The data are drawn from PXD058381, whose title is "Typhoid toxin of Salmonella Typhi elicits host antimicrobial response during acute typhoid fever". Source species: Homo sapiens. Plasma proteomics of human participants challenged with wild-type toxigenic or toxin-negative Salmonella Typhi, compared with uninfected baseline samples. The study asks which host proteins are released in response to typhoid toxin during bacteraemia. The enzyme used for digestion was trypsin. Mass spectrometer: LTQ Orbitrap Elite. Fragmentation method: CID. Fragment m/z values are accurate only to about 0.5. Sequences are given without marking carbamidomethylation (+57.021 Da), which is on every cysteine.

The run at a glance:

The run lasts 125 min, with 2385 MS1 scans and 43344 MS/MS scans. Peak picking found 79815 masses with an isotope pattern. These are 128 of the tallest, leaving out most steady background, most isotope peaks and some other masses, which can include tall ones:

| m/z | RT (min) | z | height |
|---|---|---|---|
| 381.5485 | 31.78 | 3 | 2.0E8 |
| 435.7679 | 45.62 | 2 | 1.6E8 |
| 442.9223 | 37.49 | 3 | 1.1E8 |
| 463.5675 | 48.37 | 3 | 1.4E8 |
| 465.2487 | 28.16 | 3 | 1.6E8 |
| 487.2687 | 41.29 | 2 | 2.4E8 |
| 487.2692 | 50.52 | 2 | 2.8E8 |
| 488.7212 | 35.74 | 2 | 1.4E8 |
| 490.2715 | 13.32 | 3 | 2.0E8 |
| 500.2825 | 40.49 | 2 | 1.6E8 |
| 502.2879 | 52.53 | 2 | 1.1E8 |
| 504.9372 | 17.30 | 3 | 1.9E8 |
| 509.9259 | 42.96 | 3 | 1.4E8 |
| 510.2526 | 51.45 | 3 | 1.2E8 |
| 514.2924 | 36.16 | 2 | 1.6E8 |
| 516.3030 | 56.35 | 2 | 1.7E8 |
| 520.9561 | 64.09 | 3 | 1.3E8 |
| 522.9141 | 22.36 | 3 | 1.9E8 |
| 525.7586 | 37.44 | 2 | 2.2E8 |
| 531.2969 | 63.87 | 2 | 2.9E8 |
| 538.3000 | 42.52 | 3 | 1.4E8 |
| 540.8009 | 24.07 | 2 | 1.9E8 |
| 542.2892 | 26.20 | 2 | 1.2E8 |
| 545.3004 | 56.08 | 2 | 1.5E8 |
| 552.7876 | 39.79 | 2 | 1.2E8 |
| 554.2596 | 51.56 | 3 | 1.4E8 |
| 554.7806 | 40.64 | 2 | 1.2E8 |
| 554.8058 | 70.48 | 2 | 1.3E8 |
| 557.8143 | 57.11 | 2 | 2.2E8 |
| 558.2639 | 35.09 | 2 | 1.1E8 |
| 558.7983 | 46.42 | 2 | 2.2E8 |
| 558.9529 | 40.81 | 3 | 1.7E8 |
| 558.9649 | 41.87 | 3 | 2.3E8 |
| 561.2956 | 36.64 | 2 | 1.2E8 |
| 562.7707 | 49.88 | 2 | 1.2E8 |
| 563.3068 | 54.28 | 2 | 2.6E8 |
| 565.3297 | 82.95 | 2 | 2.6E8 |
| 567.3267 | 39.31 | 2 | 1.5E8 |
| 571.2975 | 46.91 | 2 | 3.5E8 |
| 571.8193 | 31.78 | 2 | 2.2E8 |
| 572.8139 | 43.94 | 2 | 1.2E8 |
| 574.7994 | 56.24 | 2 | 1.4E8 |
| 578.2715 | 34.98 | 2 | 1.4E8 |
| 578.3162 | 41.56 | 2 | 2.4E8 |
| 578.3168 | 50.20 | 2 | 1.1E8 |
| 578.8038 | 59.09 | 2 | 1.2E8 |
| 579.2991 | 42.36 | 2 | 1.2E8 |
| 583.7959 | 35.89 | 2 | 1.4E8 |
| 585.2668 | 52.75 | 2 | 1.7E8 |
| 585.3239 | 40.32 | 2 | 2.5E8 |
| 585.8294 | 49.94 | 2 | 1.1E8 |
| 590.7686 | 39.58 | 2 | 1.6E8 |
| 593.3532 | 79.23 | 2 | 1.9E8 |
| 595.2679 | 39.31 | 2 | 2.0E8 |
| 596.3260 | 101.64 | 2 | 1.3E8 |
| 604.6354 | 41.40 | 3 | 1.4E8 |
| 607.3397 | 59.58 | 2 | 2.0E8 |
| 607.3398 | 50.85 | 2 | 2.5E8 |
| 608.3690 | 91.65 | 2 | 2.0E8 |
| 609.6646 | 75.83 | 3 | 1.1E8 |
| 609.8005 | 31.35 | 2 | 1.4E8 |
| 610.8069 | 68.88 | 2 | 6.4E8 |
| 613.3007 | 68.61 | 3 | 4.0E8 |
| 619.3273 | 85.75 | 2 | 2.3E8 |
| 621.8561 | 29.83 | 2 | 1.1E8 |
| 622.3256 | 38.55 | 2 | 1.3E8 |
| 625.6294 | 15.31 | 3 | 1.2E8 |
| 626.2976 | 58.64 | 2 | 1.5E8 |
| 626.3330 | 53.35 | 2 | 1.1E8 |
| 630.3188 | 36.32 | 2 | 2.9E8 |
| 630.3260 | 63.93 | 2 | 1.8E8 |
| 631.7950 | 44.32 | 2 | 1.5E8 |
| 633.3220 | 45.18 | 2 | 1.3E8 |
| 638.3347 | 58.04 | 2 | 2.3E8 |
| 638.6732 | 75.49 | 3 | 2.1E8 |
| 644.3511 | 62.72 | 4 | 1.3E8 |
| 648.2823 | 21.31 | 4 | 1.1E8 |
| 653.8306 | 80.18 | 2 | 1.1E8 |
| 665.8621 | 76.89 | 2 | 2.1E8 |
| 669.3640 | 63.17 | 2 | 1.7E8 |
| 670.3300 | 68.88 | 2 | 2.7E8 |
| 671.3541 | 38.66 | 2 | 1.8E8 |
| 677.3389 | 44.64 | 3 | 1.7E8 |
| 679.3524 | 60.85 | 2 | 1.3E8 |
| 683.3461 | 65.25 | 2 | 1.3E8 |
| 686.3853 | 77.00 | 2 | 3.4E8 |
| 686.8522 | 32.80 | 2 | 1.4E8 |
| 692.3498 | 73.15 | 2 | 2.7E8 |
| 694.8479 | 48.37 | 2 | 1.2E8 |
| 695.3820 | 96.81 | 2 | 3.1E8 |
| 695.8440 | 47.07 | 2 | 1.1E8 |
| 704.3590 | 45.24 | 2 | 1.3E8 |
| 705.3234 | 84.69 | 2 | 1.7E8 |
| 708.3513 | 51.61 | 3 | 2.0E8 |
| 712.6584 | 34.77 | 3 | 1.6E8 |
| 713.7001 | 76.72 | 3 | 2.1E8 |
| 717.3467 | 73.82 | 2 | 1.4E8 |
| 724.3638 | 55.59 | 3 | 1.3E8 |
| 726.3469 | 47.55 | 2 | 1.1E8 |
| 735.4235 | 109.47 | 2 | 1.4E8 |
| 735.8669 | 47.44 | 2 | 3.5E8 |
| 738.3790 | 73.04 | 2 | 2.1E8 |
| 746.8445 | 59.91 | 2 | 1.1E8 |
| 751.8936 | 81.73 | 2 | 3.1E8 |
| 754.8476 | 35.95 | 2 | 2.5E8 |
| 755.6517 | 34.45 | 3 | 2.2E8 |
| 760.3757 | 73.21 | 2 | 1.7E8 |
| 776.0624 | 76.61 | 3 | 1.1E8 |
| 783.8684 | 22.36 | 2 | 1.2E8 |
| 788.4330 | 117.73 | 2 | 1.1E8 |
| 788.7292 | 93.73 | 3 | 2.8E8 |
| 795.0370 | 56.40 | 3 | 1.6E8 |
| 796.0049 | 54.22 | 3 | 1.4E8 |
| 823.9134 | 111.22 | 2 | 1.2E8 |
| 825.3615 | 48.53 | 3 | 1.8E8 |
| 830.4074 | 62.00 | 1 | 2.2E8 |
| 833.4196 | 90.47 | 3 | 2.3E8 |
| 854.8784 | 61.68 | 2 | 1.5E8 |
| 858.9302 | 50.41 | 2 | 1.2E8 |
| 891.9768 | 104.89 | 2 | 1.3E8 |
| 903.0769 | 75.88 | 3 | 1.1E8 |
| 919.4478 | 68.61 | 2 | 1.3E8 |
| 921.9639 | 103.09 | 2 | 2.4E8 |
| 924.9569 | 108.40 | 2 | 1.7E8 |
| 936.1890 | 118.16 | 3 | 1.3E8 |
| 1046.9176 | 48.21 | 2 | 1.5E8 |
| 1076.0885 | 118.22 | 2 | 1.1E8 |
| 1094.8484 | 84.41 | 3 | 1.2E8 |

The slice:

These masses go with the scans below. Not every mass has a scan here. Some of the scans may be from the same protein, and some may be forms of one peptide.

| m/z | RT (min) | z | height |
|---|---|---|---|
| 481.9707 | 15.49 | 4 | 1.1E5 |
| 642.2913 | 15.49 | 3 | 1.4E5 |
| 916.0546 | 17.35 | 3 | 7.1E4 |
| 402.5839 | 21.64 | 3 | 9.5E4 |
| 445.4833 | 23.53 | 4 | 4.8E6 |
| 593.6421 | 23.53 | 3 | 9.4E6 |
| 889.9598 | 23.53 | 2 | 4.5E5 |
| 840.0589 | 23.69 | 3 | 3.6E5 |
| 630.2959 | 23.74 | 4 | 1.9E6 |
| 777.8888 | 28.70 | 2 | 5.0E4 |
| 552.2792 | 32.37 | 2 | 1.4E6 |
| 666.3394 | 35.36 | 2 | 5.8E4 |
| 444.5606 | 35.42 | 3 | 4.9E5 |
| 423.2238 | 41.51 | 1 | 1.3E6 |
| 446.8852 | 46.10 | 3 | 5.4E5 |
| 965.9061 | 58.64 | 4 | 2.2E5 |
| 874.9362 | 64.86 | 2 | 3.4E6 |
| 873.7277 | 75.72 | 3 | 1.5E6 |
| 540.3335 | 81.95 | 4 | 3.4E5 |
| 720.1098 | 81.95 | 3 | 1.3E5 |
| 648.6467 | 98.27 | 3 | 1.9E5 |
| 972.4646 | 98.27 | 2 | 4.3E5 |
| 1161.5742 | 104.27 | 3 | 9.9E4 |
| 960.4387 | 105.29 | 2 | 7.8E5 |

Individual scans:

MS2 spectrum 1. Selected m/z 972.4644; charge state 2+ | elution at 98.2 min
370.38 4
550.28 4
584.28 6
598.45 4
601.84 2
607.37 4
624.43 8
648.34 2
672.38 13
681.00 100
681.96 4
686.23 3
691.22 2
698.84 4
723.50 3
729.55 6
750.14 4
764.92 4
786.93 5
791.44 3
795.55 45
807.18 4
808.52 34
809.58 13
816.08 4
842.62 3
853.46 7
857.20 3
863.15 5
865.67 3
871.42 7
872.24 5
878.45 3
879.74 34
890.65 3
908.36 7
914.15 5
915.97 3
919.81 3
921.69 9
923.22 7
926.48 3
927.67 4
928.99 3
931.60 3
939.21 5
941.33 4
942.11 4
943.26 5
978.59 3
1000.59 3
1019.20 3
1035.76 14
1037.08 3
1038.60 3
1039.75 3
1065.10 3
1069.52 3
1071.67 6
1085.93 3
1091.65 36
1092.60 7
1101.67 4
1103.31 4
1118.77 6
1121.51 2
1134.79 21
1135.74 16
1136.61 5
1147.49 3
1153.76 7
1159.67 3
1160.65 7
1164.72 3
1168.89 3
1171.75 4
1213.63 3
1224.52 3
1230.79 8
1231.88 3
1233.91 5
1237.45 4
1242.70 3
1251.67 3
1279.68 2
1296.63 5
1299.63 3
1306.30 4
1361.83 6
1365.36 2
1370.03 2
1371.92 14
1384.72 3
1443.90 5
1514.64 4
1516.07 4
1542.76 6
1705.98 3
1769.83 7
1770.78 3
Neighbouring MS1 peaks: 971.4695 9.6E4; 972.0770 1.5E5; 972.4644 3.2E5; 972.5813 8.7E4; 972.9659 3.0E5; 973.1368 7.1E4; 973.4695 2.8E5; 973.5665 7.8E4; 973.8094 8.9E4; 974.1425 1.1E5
Peptide: (fo)-NPDNDIRPWCFVLNR (very likely, 85%)
Marked peaks: [(681.00, "y10++"), (795.55, "y12++"), (1091.65, "y8"), (808.52, "y6"), (809.58, "y6 M+1"), (624.43, "y9++"), (1230.79, "y9-NH3"), (1769.83, "b14"), (1092.60, "y8 M+1"), (853.46, "b7"), (584.28, "b5"), (1542.76, "b12"), (1296.63, "b10"), (1136.61, "b9"), (791.44, "y6-NH3"), (1770.78, "b14 M+1"), (1231.88, "y9-NH3 M+1"), (1279.68, "b10-NH3")]

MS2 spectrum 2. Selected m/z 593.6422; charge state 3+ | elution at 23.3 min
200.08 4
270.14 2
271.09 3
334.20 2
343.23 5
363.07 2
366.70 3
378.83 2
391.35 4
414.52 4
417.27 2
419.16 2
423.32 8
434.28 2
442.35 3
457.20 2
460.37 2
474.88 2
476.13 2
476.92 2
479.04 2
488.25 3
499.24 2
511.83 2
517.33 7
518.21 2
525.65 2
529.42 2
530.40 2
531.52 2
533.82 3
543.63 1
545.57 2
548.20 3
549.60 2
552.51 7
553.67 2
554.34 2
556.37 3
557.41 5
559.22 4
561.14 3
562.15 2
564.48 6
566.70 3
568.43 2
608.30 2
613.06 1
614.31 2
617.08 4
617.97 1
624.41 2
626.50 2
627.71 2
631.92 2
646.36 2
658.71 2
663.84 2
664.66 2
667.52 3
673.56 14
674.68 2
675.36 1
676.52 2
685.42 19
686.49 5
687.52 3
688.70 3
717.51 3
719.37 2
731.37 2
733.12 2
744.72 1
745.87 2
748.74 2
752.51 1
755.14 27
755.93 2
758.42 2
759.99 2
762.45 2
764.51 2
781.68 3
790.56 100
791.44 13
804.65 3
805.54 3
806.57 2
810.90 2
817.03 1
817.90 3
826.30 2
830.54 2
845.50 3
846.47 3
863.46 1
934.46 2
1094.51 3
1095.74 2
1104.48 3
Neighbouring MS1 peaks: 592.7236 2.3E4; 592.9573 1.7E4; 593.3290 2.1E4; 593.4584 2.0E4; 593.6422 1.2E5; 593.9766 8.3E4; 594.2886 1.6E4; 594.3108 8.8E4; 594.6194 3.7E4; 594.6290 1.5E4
Peptide: AKAYLEEECPATLRK (near certain, 99%)
Marked peaks: [(790.56, "y13++"), (755.14, "y12++"), (685.42, "y6"), (673.56, "y11++ or b12-H2O++"), (423.32, "y7++"), (517.33, "y4"), (686.49, "y6 M+1"), (200.08, "b2"), (805.54, "b7"), (1094.51, "b9"), (845.50, "y7"), (271.09, "b3"), (934.46, "b8"), (806.57, "b7 M+1"), (518.21, "y4 M+1")]

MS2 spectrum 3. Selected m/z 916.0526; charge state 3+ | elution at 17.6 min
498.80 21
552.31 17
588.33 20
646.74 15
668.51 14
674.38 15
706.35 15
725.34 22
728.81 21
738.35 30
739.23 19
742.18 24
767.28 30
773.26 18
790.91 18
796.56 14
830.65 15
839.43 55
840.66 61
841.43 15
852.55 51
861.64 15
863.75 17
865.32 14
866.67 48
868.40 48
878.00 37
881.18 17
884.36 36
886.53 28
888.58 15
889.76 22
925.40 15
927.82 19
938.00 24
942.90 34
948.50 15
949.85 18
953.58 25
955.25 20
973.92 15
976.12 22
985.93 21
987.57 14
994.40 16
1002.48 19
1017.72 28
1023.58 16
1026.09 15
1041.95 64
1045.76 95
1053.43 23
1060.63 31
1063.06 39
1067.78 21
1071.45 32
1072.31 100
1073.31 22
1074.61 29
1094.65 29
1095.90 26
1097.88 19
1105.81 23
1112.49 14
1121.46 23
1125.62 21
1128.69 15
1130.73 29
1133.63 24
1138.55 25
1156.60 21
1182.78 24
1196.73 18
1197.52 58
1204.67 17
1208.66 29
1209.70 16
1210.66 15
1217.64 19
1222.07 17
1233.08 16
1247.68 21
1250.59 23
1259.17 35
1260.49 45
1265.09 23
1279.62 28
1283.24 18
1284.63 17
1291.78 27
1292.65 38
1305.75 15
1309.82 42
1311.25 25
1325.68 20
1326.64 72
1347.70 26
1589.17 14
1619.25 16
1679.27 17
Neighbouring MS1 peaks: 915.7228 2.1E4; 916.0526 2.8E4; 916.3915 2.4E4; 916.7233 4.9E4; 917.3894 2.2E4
Peptide: KTTCNPCPLGYKEEN(deam)NTGECCGR (toss-up, 55%) / KTTCNPCPLGYKEENN(deam)TGECCGR (long shot, 20%)
These differ only in where the modification sits.
Marked peaks (best match): [(1326.64, "y11"), (1197.52, "y10"), (839.43, "y7"), (1309.82, "y22++"), (1292.65, "b11"), (1259.17, "y21++"), (942.90, "y16++"), (1071.45, "y18++"), (738.35, "y6"), (1208.66, "y20++"), (953.58, "y8"), (588.33, "b5-NH3"), (739.23, "y6 M+1"), (552.31, "y4"), (1128.69, "y19++"), (888.58, "b15-H2O++"), (674.38, "a6")]

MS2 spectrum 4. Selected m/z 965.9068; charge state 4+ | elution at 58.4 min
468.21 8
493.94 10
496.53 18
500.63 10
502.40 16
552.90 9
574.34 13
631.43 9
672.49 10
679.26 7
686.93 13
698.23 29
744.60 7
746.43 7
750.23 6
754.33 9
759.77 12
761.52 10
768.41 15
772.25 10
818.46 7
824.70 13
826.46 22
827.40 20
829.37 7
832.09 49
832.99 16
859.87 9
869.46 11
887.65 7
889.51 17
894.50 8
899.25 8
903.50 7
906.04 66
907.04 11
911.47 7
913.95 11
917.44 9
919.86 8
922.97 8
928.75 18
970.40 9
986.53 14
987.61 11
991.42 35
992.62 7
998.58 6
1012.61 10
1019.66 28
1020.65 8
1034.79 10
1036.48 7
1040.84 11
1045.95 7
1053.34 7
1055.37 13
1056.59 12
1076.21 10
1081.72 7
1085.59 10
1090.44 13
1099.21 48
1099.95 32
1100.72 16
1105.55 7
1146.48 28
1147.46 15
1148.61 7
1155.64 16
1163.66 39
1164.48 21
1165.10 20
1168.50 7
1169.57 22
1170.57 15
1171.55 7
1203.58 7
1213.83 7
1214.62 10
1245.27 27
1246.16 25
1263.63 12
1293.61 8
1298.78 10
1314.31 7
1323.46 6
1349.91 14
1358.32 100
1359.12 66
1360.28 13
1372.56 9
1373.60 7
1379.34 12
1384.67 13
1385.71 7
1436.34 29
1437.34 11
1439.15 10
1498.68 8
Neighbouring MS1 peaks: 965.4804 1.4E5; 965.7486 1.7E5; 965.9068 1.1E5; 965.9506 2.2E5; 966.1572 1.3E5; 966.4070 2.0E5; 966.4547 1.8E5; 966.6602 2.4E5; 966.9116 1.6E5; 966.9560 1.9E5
Peptide: LRQNADQCCPEYECVCDPVSCDLPPVPHCER (near certain, 99%)
Marked peaks: [(1358.32, "y22++"), (906.04, "y22+++"), (832.09, "y14++"), (1099.21, "y18++"), (1163.66, "y19++"), (991.42, "y8"), (1099.95, "b17++"), (698.23, "y5"), (1146.48, "b9"), (1245.27, "y20++"), (826.46, "b7"), (889.51, "y15++"), (1147.46, "b9 M+1"), (768.41, "b12++"), (986.53, "b8"), (686.93, "b11++"), (987.61, "b8 M+1"), (493.94, "b8++"), (1372.56, "b11"), (552.90, "y9++"), (894.50, "y7"), (1373.60, "b11 M+1")]

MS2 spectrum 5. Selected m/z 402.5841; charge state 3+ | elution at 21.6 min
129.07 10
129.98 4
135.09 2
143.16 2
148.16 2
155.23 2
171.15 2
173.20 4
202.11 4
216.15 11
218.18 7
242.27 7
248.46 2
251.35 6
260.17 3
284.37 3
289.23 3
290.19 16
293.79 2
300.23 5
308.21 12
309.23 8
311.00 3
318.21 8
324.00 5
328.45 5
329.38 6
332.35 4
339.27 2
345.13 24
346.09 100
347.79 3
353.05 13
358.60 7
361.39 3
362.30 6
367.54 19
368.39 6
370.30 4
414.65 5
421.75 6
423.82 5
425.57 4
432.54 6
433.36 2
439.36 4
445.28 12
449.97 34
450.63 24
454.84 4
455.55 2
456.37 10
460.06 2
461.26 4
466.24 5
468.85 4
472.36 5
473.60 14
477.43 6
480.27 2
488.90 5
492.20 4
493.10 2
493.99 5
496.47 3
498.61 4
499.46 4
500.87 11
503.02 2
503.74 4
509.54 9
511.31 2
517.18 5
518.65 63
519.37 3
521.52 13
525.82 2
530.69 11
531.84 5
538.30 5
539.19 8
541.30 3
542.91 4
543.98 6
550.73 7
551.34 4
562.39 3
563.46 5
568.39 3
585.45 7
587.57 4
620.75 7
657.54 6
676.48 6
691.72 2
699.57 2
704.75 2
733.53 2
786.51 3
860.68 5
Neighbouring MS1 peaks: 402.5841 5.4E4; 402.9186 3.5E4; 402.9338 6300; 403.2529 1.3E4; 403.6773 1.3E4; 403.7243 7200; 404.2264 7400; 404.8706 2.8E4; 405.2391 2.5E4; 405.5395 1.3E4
Peptide: GLHLQALKPTK (near certain, 99%)
Marked peaks: [(346.09, "y9+++"), (518.65, "y9++"), (449.97, "y8++"), (345.13, "y3"), (367.54, "b7++"), (290.19, "b3-H2O"), (473.60, "y4"), (521.52, "b10-H2O++"), (308.21, "b3"), (530.69, "b10++"), (456.37, "y4-NH3"), (129.07, "y1-H2O"), (509.54, "y9-H2O++"), (657.54, "y6"), (733.53, "b7"), (171.15, "b2")]

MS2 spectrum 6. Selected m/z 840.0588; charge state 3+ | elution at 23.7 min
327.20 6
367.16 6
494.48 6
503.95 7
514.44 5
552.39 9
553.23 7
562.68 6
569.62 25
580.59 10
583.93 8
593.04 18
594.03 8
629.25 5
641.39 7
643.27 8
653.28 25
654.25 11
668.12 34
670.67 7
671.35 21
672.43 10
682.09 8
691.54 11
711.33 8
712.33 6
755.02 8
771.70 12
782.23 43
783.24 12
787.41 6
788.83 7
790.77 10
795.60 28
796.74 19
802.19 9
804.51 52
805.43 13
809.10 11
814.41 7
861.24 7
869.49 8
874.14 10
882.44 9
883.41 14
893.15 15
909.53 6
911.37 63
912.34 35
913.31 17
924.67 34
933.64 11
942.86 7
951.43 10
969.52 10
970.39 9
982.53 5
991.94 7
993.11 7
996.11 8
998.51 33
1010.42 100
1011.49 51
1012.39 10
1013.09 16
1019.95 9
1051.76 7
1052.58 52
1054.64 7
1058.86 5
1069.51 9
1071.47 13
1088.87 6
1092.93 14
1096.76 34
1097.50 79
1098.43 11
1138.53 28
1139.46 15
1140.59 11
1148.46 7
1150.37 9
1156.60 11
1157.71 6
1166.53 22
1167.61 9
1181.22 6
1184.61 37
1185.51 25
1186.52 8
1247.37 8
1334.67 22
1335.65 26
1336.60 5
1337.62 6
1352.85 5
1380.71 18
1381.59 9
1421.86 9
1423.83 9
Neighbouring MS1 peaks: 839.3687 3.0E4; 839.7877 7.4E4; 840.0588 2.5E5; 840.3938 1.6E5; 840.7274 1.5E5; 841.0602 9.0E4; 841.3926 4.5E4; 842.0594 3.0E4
Peptide: GLRPSCPNSQSPVKVEETCGCR (near certain, 99%)
Marked peaks: [(1010.42, "y8"), (1097.50, "b10"), (911.37, "y7"), (804.51, "b15++"), (1011.49, "y8 M+1"), (782.23, "y6"), (1184.61, "b11"), (912.34, "y7 M+1"), (1096.76, "y19++"), (668.12, "y11++"), (924.67, "y16++"), (795.60, "b15-H2O++"), (1138.53, "y9"), (653.28, "y5"), (1185.51, "b11 M+1"), (1334.67, "y11"), (671.35, "b6"), (1380.71, "b13"), (593.04, "b11++"), (1139.46, "y9 M+1"), (783.24, "y6 M+1"), (1098.43, "b10 M+1"), (654.25, "y5 M+1"), (933.64, "b17++"), (951.43, "b9-H2O"), (969.52, "b9"), (672.43, "b6 M+1"), (1381.59, "b13 M+1"), (882.44, "b8"), (1069.51, "a10"), (755.02, "b14++"), (711.33, "y12++"), (641.39, "b12++"), (327.20, "b3")]

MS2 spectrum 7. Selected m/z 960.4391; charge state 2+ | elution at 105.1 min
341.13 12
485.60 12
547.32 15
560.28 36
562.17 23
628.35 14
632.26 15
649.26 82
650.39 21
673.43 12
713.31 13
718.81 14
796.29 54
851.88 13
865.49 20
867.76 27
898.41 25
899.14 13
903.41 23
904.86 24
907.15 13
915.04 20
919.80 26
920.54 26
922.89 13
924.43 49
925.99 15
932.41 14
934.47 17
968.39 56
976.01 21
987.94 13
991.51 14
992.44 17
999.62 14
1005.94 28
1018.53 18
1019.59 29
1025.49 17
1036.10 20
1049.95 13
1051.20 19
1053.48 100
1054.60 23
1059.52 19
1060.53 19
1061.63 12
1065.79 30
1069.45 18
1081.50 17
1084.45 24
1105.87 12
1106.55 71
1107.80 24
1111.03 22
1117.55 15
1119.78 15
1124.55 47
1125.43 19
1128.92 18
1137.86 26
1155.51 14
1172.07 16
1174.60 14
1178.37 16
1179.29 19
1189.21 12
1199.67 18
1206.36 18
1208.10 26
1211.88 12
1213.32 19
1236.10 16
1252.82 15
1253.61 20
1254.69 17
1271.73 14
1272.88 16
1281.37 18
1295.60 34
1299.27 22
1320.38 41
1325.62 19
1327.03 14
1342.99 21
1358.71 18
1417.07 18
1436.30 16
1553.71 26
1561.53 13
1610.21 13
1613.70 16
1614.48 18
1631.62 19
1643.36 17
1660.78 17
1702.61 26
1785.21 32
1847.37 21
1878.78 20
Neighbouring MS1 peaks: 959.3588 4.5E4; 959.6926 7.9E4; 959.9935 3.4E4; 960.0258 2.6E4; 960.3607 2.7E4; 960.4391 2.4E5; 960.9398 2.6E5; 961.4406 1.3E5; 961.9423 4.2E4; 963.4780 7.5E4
Peptide: (fo)-LYGSEAFATDFQDSAAAK (very likely, 90%)
Marked peaks: [(1053.48, "y10"), (649.26, "b6"), (968.39, "b9"), (796.29, "b7"), (1124.55, "y11"), (560.28, "b5-H2O"), (1702.61, "b16"), (1054.60, "y10 M+1"), (562.17, "y6"), (650.39, "b6 M+1"), (1631.62, "b15"), (1125.43, "y11 M+1"), (1325.62, "y13-NH3"), (1358.71, "b12"), (1613.70, "b15-H2O")]

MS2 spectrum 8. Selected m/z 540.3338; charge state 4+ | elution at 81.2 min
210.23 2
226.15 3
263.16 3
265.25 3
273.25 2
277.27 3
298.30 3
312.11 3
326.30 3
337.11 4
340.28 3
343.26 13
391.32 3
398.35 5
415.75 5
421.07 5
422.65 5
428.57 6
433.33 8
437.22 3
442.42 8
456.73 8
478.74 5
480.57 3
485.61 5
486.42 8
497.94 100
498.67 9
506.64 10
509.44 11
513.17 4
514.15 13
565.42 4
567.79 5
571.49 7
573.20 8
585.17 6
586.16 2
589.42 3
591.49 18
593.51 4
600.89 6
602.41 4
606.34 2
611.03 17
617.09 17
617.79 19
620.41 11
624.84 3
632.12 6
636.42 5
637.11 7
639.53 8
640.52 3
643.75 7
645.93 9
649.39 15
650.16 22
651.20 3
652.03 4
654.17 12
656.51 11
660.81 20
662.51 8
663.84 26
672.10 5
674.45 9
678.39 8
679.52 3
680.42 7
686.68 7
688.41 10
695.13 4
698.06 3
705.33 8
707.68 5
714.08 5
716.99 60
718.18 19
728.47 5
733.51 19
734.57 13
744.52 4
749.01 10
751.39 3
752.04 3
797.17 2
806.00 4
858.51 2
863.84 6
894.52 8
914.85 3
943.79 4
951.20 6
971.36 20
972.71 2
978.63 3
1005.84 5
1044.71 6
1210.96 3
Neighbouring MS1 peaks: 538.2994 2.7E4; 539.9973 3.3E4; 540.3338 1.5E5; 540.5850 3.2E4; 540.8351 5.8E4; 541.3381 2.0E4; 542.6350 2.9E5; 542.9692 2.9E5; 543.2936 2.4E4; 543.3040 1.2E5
Peptide: GLHLQALKPTKPGLLPSLFK (near certain, 99%)
Marked peaks: [(663.84, "y18+++"), (617.79, "y17+++"), (733.51, "b7"), (591.49, "y5"), (649.39, "y12++"), (620.41, "b6"), (662.51, "b13-H2O++"), (602.41, "b6-H2O")]

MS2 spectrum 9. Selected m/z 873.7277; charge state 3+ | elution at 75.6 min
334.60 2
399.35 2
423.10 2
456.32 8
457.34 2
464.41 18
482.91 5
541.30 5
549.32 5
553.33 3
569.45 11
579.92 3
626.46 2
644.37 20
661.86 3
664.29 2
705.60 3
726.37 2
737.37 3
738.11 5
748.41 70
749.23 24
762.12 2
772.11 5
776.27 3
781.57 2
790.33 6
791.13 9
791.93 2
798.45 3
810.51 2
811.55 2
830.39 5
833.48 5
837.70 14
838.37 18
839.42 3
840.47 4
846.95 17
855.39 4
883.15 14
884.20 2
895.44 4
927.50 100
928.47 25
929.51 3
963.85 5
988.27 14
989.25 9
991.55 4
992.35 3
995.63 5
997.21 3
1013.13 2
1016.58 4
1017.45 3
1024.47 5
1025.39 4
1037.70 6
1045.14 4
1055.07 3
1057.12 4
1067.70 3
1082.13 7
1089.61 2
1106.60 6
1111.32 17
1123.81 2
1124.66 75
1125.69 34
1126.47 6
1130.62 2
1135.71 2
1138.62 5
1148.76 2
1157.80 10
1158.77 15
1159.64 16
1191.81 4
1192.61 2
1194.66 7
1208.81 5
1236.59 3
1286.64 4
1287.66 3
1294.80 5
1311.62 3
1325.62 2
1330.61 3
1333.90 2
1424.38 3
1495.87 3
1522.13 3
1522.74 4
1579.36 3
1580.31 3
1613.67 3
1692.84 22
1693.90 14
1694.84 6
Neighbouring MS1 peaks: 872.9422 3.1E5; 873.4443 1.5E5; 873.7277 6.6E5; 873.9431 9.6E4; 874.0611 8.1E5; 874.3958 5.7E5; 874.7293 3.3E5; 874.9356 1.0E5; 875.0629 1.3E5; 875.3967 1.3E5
Peptide: unidentified

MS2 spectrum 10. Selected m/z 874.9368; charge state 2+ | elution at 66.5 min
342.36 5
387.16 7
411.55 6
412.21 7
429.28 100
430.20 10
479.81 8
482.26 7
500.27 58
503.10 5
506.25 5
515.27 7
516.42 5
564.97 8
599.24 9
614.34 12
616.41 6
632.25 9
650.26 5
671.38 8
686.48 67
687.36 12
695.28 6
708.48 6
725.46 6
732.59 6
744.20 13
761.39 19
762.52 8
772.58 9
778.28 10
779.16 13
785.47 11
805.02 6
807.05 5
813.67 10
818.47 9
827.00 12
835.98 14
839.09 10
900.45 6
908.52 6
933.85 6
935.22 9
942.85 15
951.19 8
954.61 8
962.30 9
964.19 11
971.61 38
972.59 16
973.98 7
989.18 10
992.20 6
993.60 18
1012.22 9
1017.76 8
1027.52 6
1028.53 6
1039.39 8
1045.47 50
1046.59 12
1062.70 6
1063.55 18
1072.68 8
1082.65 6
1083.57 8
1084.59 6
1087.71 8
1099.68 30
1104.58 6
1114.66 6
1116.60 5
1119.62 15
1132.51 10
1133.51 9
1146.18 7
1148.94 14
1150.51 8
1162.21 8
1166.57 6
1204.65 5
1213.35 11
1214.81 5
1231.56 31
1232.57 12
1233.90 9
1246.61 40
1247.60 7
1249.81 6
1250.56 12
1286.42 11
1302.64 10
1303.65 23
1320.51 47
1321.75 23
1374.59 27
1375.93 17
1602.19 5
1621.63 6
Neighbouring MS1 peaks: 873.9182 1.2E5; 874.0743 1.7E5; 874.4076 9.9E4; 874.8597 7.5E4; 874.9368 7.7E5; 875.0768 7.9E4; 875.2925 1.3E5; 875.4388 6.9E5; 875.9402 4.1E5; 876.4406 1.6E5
Peptide: NMEQFQVSVSVAPNAK (near certain, 99%)
Marked peaks: [(429.28, "y4"), (686.48, "y7"), (500.27, "y5"), (1045.47, "b9-H2O"), (1320.51, "b12"), (1246.61, "y12"), (971.61, "y10"), (1231.56, "b11-H2O"), (1099.68, "y11"), (1303.65, "b12-NH3"), (761.39, "b6-NH3"), (1063.55, "b9"), (972.59, "y10 M+1"), (687.36, "y7 M+1"), (1046.59, "b9-H2O M+1"), (785.47, "y8"), (778.28, "b6"), (430.20, "y4 M+1"), (1302.64, "b12-H2O"), (1132.51, "b10-H2O"), (632.25, "b5-H2O"), (599.24, "y6"), (762.52, "b6-NH3 M+1"), (1150.51, "b10"), (954.61, "y10-NH3"), (1247.60, "y12 M+1"), (482.26, "y5-H2O"), (412.21, "y4-NH3"), (1082.65, "y11-NH3"), (650.26, "b5"), (503.10, "b4")]

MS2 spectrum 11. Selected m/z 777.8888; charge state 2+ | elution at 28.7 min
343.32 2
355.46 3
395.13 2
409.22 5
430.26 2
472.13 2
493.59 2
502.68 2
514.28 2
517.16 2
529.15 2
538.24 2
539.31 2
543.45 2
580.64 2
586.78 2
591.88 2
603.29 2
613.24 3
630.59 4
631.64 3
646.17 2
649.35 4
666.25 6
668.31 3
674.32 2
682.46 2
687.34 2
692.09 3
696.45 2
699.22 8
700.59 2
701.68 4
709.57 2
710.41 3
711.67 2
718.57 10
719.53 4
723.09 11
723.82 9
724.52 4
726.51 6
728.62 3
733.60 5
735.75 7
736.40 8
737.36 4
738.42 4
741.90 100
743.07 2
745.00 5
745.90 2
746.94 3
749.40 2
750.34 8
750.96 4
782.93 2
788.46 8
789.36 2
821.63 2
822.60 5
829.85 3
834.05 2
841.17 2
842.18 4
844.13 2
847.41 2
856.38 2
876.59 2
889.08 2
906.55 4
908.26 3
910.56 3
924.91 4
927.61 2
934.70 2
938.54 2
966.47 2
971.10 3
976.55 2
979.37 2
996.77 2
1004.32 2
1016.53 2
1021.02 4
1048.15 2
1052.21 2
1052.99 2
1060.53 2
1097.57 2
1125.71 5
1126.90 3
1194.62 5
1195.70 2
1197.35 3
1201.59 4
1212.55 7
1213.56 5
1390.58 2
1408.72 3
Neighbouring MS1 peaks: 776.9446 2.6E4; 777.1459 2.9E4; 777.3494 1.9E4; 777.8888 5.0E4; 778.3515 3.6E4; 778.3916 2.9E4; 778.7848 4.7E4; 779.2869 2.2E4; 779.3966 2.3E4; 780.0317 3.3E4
Peptide: (fo)-GLRPSCPNSQSPVK (toss-up, 55%) / GLRPS(fo)CPNSQSPVK (long shot, 10%)
These differ only in where the modification sits.
Marked peaks (best match): [(699.22, "b6"), (1212.55, "b11"), (1213.56, "b11 M+1"), (1194.62, "b11-H2O"), (1125.71, "b10"), (1126.90, "b10 M+1"), (1408.72, "b13"), (910.56, "b8"), (343.32, "y3"), (1016.53, "y9"), (1195.70, "b11-H2O M+1")]

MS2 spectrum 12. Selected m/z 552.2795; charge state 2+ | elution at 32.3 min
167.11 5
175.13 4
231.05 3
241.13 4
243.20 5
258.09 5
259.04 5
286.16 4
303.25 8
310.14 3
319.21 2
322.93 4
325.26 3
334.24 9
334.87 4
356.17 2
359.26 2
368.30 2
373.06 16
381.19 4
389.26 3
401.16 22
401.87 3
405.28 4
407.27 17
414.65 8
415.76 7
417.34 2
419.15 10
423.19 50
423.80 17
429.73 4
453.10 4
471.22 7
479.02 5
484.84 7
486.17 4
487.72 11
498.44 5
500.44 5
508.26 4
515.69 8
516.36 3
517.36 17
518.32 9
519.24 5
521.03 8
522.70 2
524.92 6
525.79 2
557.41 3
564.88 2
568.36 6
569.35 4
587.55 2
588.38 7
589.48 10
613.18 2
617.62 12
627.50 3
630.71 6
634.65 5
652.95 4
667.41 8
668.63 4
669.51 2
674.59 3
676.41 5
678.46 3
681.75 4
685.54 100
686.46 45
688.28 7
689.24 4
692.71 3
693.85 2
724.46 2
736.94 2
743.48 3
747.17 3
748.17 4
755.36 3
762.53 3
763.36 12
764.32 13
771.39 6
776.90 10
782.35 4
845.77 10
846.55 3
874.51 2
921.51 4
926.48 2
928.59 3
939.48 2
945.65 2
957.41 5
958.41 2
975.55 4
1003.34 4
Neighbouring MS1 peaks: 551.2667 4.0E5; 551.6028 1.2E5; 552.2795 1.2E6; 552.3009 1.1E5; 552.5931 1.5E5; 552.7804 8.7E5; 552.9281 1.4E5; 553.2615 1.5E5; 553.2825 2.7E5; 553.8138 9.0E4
Relative to scan 2, the neutral mass is about 675.36 Da lighter. Recurring here: scan 2's y4, y6 and y7++. Shifted by that mass: that scan's b8 to 259.04 (b2 here), b9 to 419.15 (b3 here).
Peptide: EECPATLRK (near certain, 99%)
Marked peaks: [(685.54, "y6"), (423.19, "y7++"), (686.46, "y6 M+1"), (401.16, "b3-H2O"), (517.36, "y4"), (487.72, "y8++"), (419.15, "b3"), (334.24, "y6-H2O++"), (667.41, "y6-H2O"), (303.25, "y2"), (588.38, "y5"), (688.28, "b6"), (259.04, "b2"), (241.13, "b2-H2O"), (689.24, "b6 M+1"), (231.05, "a2"), (939.48, "b8-H2O")]

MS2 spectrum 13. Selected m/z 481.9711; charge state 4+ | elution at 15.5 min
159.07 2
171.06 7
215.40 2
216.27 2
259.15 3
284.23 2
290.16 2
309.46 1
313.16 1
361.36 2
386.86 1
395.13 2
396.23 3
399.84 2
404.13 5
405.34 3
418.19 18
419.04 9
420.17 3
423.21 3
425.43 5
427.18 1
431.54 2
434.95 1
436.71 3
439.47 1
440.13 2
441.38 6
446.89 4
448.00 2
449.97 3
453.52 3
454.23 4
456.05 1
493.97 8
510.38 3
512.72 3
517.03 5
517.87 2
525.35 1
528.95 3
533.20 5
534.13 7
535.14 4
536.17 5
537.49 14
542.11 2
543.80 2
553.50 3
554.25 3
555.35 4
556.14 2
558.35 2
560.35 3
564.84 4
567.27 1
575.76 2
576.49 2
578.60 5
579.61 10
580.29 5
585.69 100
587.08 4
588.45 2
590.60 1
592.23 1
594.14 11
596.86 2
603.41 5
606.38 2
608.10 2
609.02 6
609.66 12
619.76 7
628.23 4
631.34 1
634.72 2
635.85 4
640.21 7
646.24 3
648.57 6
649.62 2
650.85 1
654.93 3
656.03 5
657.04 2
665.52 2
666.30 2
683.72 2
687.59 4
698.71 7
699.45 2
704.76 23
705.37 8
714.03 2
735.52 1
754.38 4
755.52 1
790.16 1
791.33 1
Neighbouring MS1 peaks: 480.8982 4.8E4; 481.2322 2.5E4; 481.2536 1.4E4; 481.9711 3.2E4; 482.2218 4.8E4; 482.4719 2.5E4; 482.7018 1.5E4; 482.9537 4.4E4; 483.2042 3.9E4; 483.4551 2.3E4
Peptide: VAPEHEGHYVCEVQDR (near certain, 99%)
Marked peaks: [(585.69, "y14+++"), (704.76, "b12++"), (418.19, "y3"), (609.66, "y15+++"), (594.14, "y9-H2O++"), (579.61, "y14-H2O+++"), (534.13, "b5"), (171.06, "b2"), (646.24, "y5")]

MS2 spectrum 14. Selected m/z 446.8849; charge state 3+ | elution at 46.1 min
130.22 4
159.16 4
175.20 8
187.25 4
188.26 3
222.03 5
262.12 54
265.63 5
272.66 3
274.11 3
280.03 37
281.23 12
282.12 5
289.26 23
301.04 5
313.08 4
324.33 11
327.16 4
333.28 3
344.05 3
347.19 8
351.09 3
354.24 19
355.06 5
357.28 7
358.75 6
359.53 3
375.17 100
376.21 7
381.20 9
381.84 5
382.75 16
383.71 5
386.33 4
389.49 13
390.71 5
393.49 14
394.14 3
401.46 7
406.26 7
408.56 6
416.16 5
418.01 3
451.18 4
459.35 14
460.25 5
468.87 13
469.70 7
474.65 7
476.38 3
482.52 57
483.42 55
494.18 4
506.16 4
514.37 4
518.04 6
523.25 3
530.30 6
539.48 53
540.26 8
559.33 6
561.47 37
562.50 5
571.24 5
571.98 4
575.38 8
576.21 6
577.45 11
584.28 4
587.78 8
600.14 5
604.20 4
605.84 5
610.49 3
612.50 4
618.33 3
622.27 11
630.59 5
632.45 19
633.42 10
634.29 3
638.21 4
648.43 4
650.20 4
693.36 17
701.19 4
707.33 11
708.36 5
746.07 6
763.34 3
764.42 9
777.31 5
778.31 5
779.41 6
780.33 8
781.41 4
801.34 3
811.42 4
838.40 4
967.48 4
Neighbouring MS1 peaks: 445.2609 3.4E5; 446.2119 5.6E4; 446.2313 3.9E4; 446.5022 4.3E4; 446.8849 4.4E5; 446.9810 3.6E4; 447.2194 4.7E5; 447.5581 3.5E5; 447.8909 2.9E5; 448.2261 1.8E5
Peptide: no confident match

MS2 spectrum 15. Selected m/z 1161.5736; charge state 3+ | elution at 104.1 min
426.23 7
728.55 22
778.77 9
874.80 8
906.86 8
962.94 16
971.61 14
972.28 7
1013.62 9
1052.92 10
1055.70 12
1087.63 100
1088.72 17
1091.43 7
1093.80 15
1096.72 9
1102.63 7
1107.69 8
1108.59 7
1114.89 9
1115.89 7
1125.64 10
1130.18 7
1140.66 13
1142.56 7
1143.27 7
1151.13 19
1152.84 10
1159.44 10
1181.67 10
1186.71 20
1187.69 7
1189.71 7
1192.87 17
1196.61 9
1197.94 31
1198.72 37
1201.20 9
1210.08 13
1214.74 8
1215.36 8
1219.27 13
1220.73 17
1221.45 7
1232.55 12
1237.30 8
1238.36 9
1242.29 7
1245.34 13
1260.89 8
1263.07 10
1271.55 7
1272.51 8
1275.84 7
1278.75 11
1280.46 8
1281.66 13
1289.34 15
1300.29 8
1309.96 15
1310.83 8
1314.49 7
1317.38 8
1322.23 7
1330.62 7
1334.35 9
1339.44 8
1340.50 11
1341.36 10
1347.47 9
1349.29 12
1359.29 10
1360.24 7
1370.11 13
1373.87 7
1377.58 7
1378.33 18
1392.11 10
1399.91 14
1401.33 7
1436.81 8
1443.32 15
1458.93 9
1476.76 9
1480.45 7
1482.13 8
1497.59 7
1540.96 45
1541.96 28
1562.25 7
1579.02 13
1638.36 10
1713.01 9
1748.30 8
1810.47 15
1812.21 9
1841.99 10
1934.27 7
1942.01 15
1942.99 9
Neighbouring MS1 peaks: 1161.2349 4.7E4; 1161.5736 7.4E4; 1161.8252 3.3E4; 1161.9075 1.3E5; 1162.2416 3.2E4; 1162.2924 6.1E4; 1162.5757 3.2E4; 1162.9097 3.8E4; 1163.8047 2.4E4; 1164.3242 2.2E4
Peptide: YYYDGKDYIEFNKEIPAWVPFDPAAQITK with an M+1 precursor (very likely, 85%)
Marked peaks: [(1087.63, "y10"), (1540.96, "y14"), (1197.94, "b19++"), (1541.96, "y14 M+1"), (728.55, "y7"), (1186.71, "y11"), (1151.13, "y20++"), (1088.72, "y10 M+1"), (1942.01, "b15"), (1289.34, "y22++"), (971.61, "b15++"), (1055.70, "b17++"), (1181.67, "b9"), (1052.92, "y27+++"), (1942.99, "b15 M+1"), (1377.58, "b22++"), (1187.69, "y11 M+1")]

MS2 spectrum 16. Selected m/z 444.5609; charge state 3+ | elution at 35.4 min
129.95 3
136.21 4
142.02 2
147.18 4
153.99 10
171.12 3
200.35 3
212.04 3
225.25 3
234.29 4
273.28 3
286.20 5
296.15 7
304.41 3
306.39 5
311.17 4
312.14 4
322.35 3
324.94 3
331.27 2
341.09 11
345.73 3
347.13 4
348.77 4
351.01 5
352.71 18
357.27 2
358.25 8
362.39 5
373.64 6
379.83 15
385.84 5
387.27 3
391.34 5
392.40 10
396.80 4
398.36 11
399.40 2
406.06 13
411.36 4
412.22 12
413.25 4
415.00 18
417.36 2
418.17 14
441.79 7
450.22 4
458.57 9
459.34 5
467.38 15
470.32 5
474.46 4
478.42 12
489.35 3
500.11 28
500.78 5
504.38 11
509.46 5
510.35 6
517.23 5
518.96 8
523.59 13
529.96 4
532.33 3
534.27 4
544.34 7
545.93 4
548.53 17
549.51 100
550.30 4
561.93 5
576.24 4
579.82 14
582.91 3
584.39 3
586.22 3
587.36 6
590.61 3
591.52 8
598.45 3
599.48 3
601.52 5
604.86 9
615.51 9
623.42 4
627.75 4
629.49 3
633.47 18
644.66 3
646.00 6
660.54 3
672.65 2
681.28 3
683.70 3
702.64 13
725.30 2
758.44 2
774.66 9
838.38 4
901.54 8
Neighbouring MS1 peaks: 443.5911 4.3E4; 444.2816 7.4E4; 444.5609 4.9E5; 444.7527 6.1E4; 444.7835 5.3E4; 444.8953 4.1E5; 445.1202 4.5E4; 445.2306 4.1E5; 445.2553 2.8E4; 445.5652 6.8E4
Peptide: LGTTYSCVGVFK (very likely, 95%)
Marked peaks: [(549.51, "y5"), (392.40, "b7++"), (623.42, "b6"), (450.22, "y4"), (147.18, "y1"), (171.12, "b2")]

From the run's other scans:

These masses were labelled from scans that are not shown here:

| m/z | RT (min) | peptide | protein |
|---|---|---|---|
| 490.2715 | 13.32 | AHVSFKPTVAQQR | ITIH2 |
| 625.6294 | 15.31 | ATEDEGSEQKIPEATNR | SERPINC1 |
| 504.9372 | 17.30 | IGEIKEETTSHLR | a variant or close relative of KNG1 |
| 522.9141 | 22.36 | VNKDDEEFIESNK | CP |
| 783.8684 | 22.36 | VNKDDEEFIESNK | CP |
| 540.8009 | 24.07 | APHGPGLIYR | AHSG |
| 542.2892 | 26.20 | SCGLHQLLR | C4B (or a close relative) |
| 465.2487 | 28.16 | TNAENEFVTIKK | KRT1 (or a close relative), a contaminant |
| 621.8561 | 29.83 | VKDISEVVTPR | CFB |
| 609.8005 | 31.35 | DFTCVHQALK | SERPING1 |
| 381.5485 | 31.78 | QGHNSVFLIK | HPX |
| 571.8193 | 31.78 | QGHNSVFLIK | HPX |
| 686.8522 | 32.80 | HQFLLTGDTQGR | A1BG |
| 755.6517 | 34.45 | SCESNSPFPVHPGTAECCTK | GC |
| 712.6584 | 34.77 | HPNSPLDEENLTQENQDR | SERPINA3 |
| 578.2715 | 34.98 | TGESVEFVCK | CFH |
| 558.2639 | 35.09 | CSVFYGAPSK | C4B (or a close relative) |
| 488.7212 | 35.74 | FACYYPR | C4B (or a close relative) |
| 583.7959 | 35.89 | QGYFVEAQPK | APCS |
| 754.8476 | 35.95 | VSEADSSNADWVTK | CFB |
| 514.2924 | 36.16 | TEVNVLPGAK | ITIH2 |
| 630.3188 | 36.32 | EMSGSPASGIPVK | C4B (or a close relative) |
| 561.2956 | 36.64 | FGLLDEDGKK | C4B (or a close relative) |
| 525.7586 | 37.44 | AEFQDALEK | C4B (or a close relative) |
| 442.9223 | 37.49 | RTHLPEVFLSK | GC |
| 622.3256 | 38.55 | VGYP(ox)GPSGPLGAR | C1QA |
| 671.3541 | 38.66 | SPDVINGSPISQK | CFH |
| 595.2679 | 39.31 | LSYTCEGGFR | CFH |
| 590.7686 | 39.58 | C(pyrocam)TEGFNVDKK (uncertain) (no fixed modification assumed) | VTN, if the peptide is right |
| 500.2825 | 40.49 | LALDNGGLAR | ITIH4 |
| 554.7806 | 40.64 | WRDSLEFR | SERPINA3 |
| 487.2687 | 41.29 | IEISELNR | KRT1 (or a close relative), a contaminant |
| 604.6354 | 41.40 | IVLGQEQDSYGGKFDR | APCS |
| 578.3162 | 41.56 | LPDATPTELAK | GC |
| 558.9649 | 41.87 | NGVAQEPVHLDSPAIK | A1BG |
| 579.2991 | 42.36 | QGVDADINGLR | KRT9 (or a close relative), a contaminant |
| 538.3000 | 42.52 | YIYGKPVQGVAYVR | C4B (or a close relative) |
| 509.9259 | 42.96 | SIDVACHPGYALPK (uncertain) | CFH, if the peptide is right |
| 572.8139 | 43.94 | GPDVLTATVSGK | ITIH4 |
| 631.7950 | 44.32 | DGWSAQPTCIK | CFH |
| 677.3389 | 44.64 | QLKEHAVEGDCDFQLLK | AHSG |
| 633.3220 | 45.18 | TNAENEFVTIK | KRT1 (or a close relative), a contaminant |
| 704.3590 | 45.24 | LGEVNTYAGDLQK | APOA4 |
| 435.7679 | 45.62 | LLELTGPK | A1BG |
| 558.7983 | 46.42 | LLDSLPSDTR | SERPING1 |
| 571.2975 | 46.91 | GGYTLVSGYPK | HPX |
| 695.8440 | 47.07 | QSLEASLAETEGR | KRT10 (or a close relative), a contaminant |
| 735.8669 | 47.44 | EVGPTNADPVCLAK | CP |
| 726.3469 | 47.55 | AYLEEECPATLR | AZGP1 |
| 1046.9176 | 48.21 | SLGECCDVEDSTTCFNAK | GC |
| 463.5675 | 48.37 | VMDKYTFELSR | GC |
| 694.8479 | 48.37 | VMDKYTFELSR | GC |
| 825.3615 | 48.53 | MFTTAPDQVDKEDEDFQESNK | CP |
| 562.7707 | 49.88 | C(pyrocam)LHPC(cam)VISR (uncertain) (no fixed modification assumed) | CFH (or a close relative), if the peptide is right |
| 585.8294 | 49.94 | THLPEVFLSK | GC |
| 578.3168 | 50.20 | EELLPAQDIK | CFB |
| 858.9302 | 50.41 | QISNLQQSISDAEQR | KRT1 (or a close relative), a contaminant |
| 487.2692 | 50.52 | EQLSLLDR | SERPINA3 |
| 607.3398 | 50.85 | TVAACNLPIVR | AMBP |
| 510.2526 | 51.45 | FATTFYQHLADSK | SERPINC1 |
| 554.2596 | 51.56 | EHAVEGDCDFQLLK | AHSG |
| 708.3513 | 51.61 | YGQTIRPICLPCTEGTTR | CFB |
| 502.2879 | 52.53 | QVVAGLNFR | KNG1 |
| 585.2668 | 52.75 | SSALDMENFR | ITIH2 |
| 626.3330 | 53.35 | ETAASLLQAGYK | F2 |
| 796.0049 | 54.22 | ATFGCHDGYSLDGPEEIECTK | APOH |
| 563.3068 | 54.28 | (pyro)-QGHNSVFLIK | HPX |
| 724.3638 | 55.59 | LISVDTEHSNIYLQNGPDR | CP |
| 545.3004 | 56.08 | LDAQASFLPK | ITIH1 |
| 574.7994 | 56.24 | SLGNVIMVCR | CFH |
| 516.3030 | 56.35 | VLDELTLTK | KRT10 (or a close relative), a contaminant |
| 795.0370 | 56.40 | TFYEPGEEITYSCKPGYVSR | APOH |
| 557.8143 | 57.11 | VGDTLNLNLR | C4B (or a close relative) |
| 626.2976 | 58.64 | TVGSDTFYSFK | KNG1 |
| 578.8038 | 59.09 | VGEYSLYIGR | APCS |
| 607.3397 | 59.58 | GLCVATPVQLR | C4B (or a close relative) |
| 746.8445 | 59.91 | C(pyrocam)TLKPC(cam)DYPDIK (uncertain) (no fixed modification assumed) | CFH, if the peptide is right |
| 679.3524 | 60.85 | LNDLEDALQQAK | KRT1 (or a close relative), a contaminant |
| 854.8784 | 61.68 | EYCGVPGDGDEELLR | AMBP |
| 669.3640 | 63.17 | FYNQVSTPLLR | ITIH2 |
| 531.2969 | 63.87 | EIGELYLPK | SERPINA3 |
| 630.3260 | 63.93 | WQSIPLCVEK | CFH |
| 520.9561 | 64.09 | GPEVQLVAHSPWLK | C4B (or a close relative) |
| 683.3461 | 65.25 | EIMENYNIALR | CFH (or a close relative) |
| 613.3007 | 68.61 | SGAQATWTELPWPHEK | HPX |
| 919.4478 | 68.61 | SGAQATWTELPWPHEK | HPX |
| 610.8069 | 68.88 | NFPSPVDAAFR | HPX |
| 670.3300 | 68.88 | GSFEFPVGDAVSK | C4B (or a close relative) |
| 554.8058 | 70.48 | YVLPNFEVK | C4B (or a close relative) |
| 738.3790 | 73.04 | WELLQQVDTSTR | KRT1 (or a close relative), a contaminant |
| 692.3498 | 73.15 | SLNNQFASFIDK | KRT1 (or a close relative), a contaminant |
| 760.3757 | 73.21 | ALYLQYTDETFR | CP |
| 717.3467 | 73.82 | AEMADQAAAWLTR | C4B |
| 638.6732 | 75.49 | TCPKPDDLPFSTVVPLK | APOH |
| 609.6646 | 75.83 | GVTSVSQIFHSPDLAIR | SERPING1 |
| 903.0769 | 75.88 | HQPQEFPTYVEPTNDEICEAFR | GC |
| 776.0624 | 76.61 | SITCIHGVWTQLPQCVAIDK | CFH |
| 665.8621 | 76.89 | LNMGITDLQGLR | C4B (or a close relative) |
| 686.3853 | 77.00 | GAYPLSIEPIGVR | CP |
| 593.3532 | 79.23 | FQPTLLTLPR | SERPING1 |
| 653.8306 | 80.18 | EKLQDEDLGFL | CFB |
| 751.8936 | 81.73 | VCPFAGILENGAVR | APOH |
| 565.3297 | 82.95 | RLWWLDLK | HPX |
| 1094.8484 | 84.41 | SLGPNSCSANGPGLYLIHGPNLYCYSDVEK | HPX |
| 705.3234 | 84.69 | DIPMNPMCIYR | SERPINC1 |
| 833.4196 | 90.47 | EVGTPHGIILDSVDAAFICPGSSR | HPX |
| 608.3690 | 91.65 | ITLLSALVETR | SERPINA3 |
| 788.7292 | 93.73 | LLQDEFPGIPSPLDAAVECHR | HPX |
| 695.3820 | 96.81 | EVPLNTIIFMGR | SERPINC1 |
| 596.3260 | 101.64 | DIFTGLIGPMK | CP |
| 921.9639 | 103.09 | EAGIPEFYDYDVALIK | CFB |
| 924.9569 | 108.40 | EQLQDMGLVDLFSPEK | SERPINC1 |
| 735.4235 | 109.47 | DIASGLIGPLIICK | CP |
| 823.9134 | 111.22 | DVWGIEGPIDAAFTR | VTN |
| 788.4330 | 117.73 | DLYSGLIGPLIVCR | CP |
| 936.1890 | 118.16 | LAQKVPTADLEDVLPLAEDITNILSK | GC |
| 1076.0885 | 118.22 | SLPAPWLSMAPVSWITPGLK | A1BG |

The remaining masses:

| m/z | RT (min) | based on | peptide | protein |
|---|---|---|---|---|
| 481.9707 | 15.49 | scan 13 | VAPEHEGHYVCEVQDR | FLT4 |
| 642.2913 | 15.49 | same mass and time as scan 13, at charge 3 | VAPEHEGHYVCEVQDR | FLT4 |
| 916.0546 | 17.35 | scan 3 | KTTCNPCPLGYKEEN(deam)NTGECCGR (uncertain) | VWF, if the peptide is right |
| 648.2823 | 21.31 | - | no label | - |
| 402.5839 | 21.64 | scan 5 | GLHLQALKPTK | SERPINA10 |
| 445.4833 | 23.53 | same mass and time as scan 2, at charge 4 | AKAYLEEECPATLRK | AZGP1 |
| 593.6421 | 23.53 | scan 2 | AKAYLEEECPATLRK | AZGP1 |
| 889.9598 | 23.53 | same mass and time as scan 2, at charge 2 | AKAYLEEECPATLRK | AZGP1 |
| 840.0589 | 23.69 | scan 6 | GLRPSCPNSQSPVKVEETCGCR | VWF |
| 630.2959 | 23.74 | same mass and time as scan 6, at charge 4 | GLRPSCPNSQSPVKVEETCGCR | VWF |
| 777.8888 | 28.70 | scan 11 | (fo)-GLRPSCPNSQSPVK (uncertain) | VWF, if the peptide is right |
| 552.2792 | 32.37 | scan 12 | EECPATLRK | AZGP1 |
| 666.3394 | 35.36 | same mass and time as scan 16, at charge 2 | LGTTYSCVGVFK | HSPA5 |
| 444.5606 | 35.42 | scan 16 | LGTTYSCVGVFK | HSPA5 |
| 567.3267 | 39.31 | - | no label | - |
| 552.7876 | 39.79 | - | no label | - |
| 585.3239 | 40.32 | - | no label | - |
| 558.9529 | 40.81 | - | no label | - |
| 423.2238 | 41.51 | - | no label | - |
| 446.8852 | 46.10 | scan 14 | no label | - |
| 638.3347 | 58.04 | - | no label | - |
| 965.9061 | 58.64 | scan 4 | LRQNADQCCPEYECVCDPVSCDLPPVPHCER | VWF |
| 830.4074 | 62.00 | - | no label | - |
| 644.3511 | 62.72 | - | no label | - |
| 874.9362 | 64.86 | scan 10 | NMEQFQVSVSVAPNAK | ITIH4 |
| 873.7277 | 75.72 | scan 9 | no label | - |
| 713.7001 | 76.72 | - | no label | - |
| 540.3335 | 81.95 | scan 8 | GLHLQALKPTKPGLLPSLFK | SERPINA10 |
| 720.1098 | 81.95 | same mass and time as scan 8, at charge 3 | GLHLQALKPTKPGLLPSLFK | SERPINA10 |
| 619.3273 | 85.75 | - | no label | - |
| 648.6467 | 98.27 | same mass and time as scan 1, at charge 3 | (fo)-NPDNDIRPWCFVLNR | F12 |
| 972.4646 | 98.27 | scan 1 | (fo)-NPDNDIRPWCFVLNR | F12 |
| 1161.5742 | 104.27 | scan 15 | YYYDGKDYIEFNKEIPAWVPFDPAAQITK with an M+1 precursor | AZGP1 |
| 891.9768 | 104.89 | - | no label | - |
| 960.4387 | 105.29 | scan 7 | (fo)-LYGSEAFATDFQDSAAAK | SERPINA3 |

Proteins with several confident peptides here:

- Scans 2, 12 and 15: 3 peptides of Zinc-alpha-2-glycoprotein (AZGP1, P25311). These scans cover residues 137-165 and 178-192 of its 298 residues.
- Scans 4 and 6: 2 peptides of von Willebrand factor (VWF, P04275). These scans cover residues 1922-1943 and 2312-2342 of its 2813 residues. Scans 3 and 11 may belong here too.
- Scans 5 and 8: 2 peptides of Protein Z-dependent protease inhibitor (SERPINA10, Q9UK55). These scans cover residues 127-146 of its 444 residues.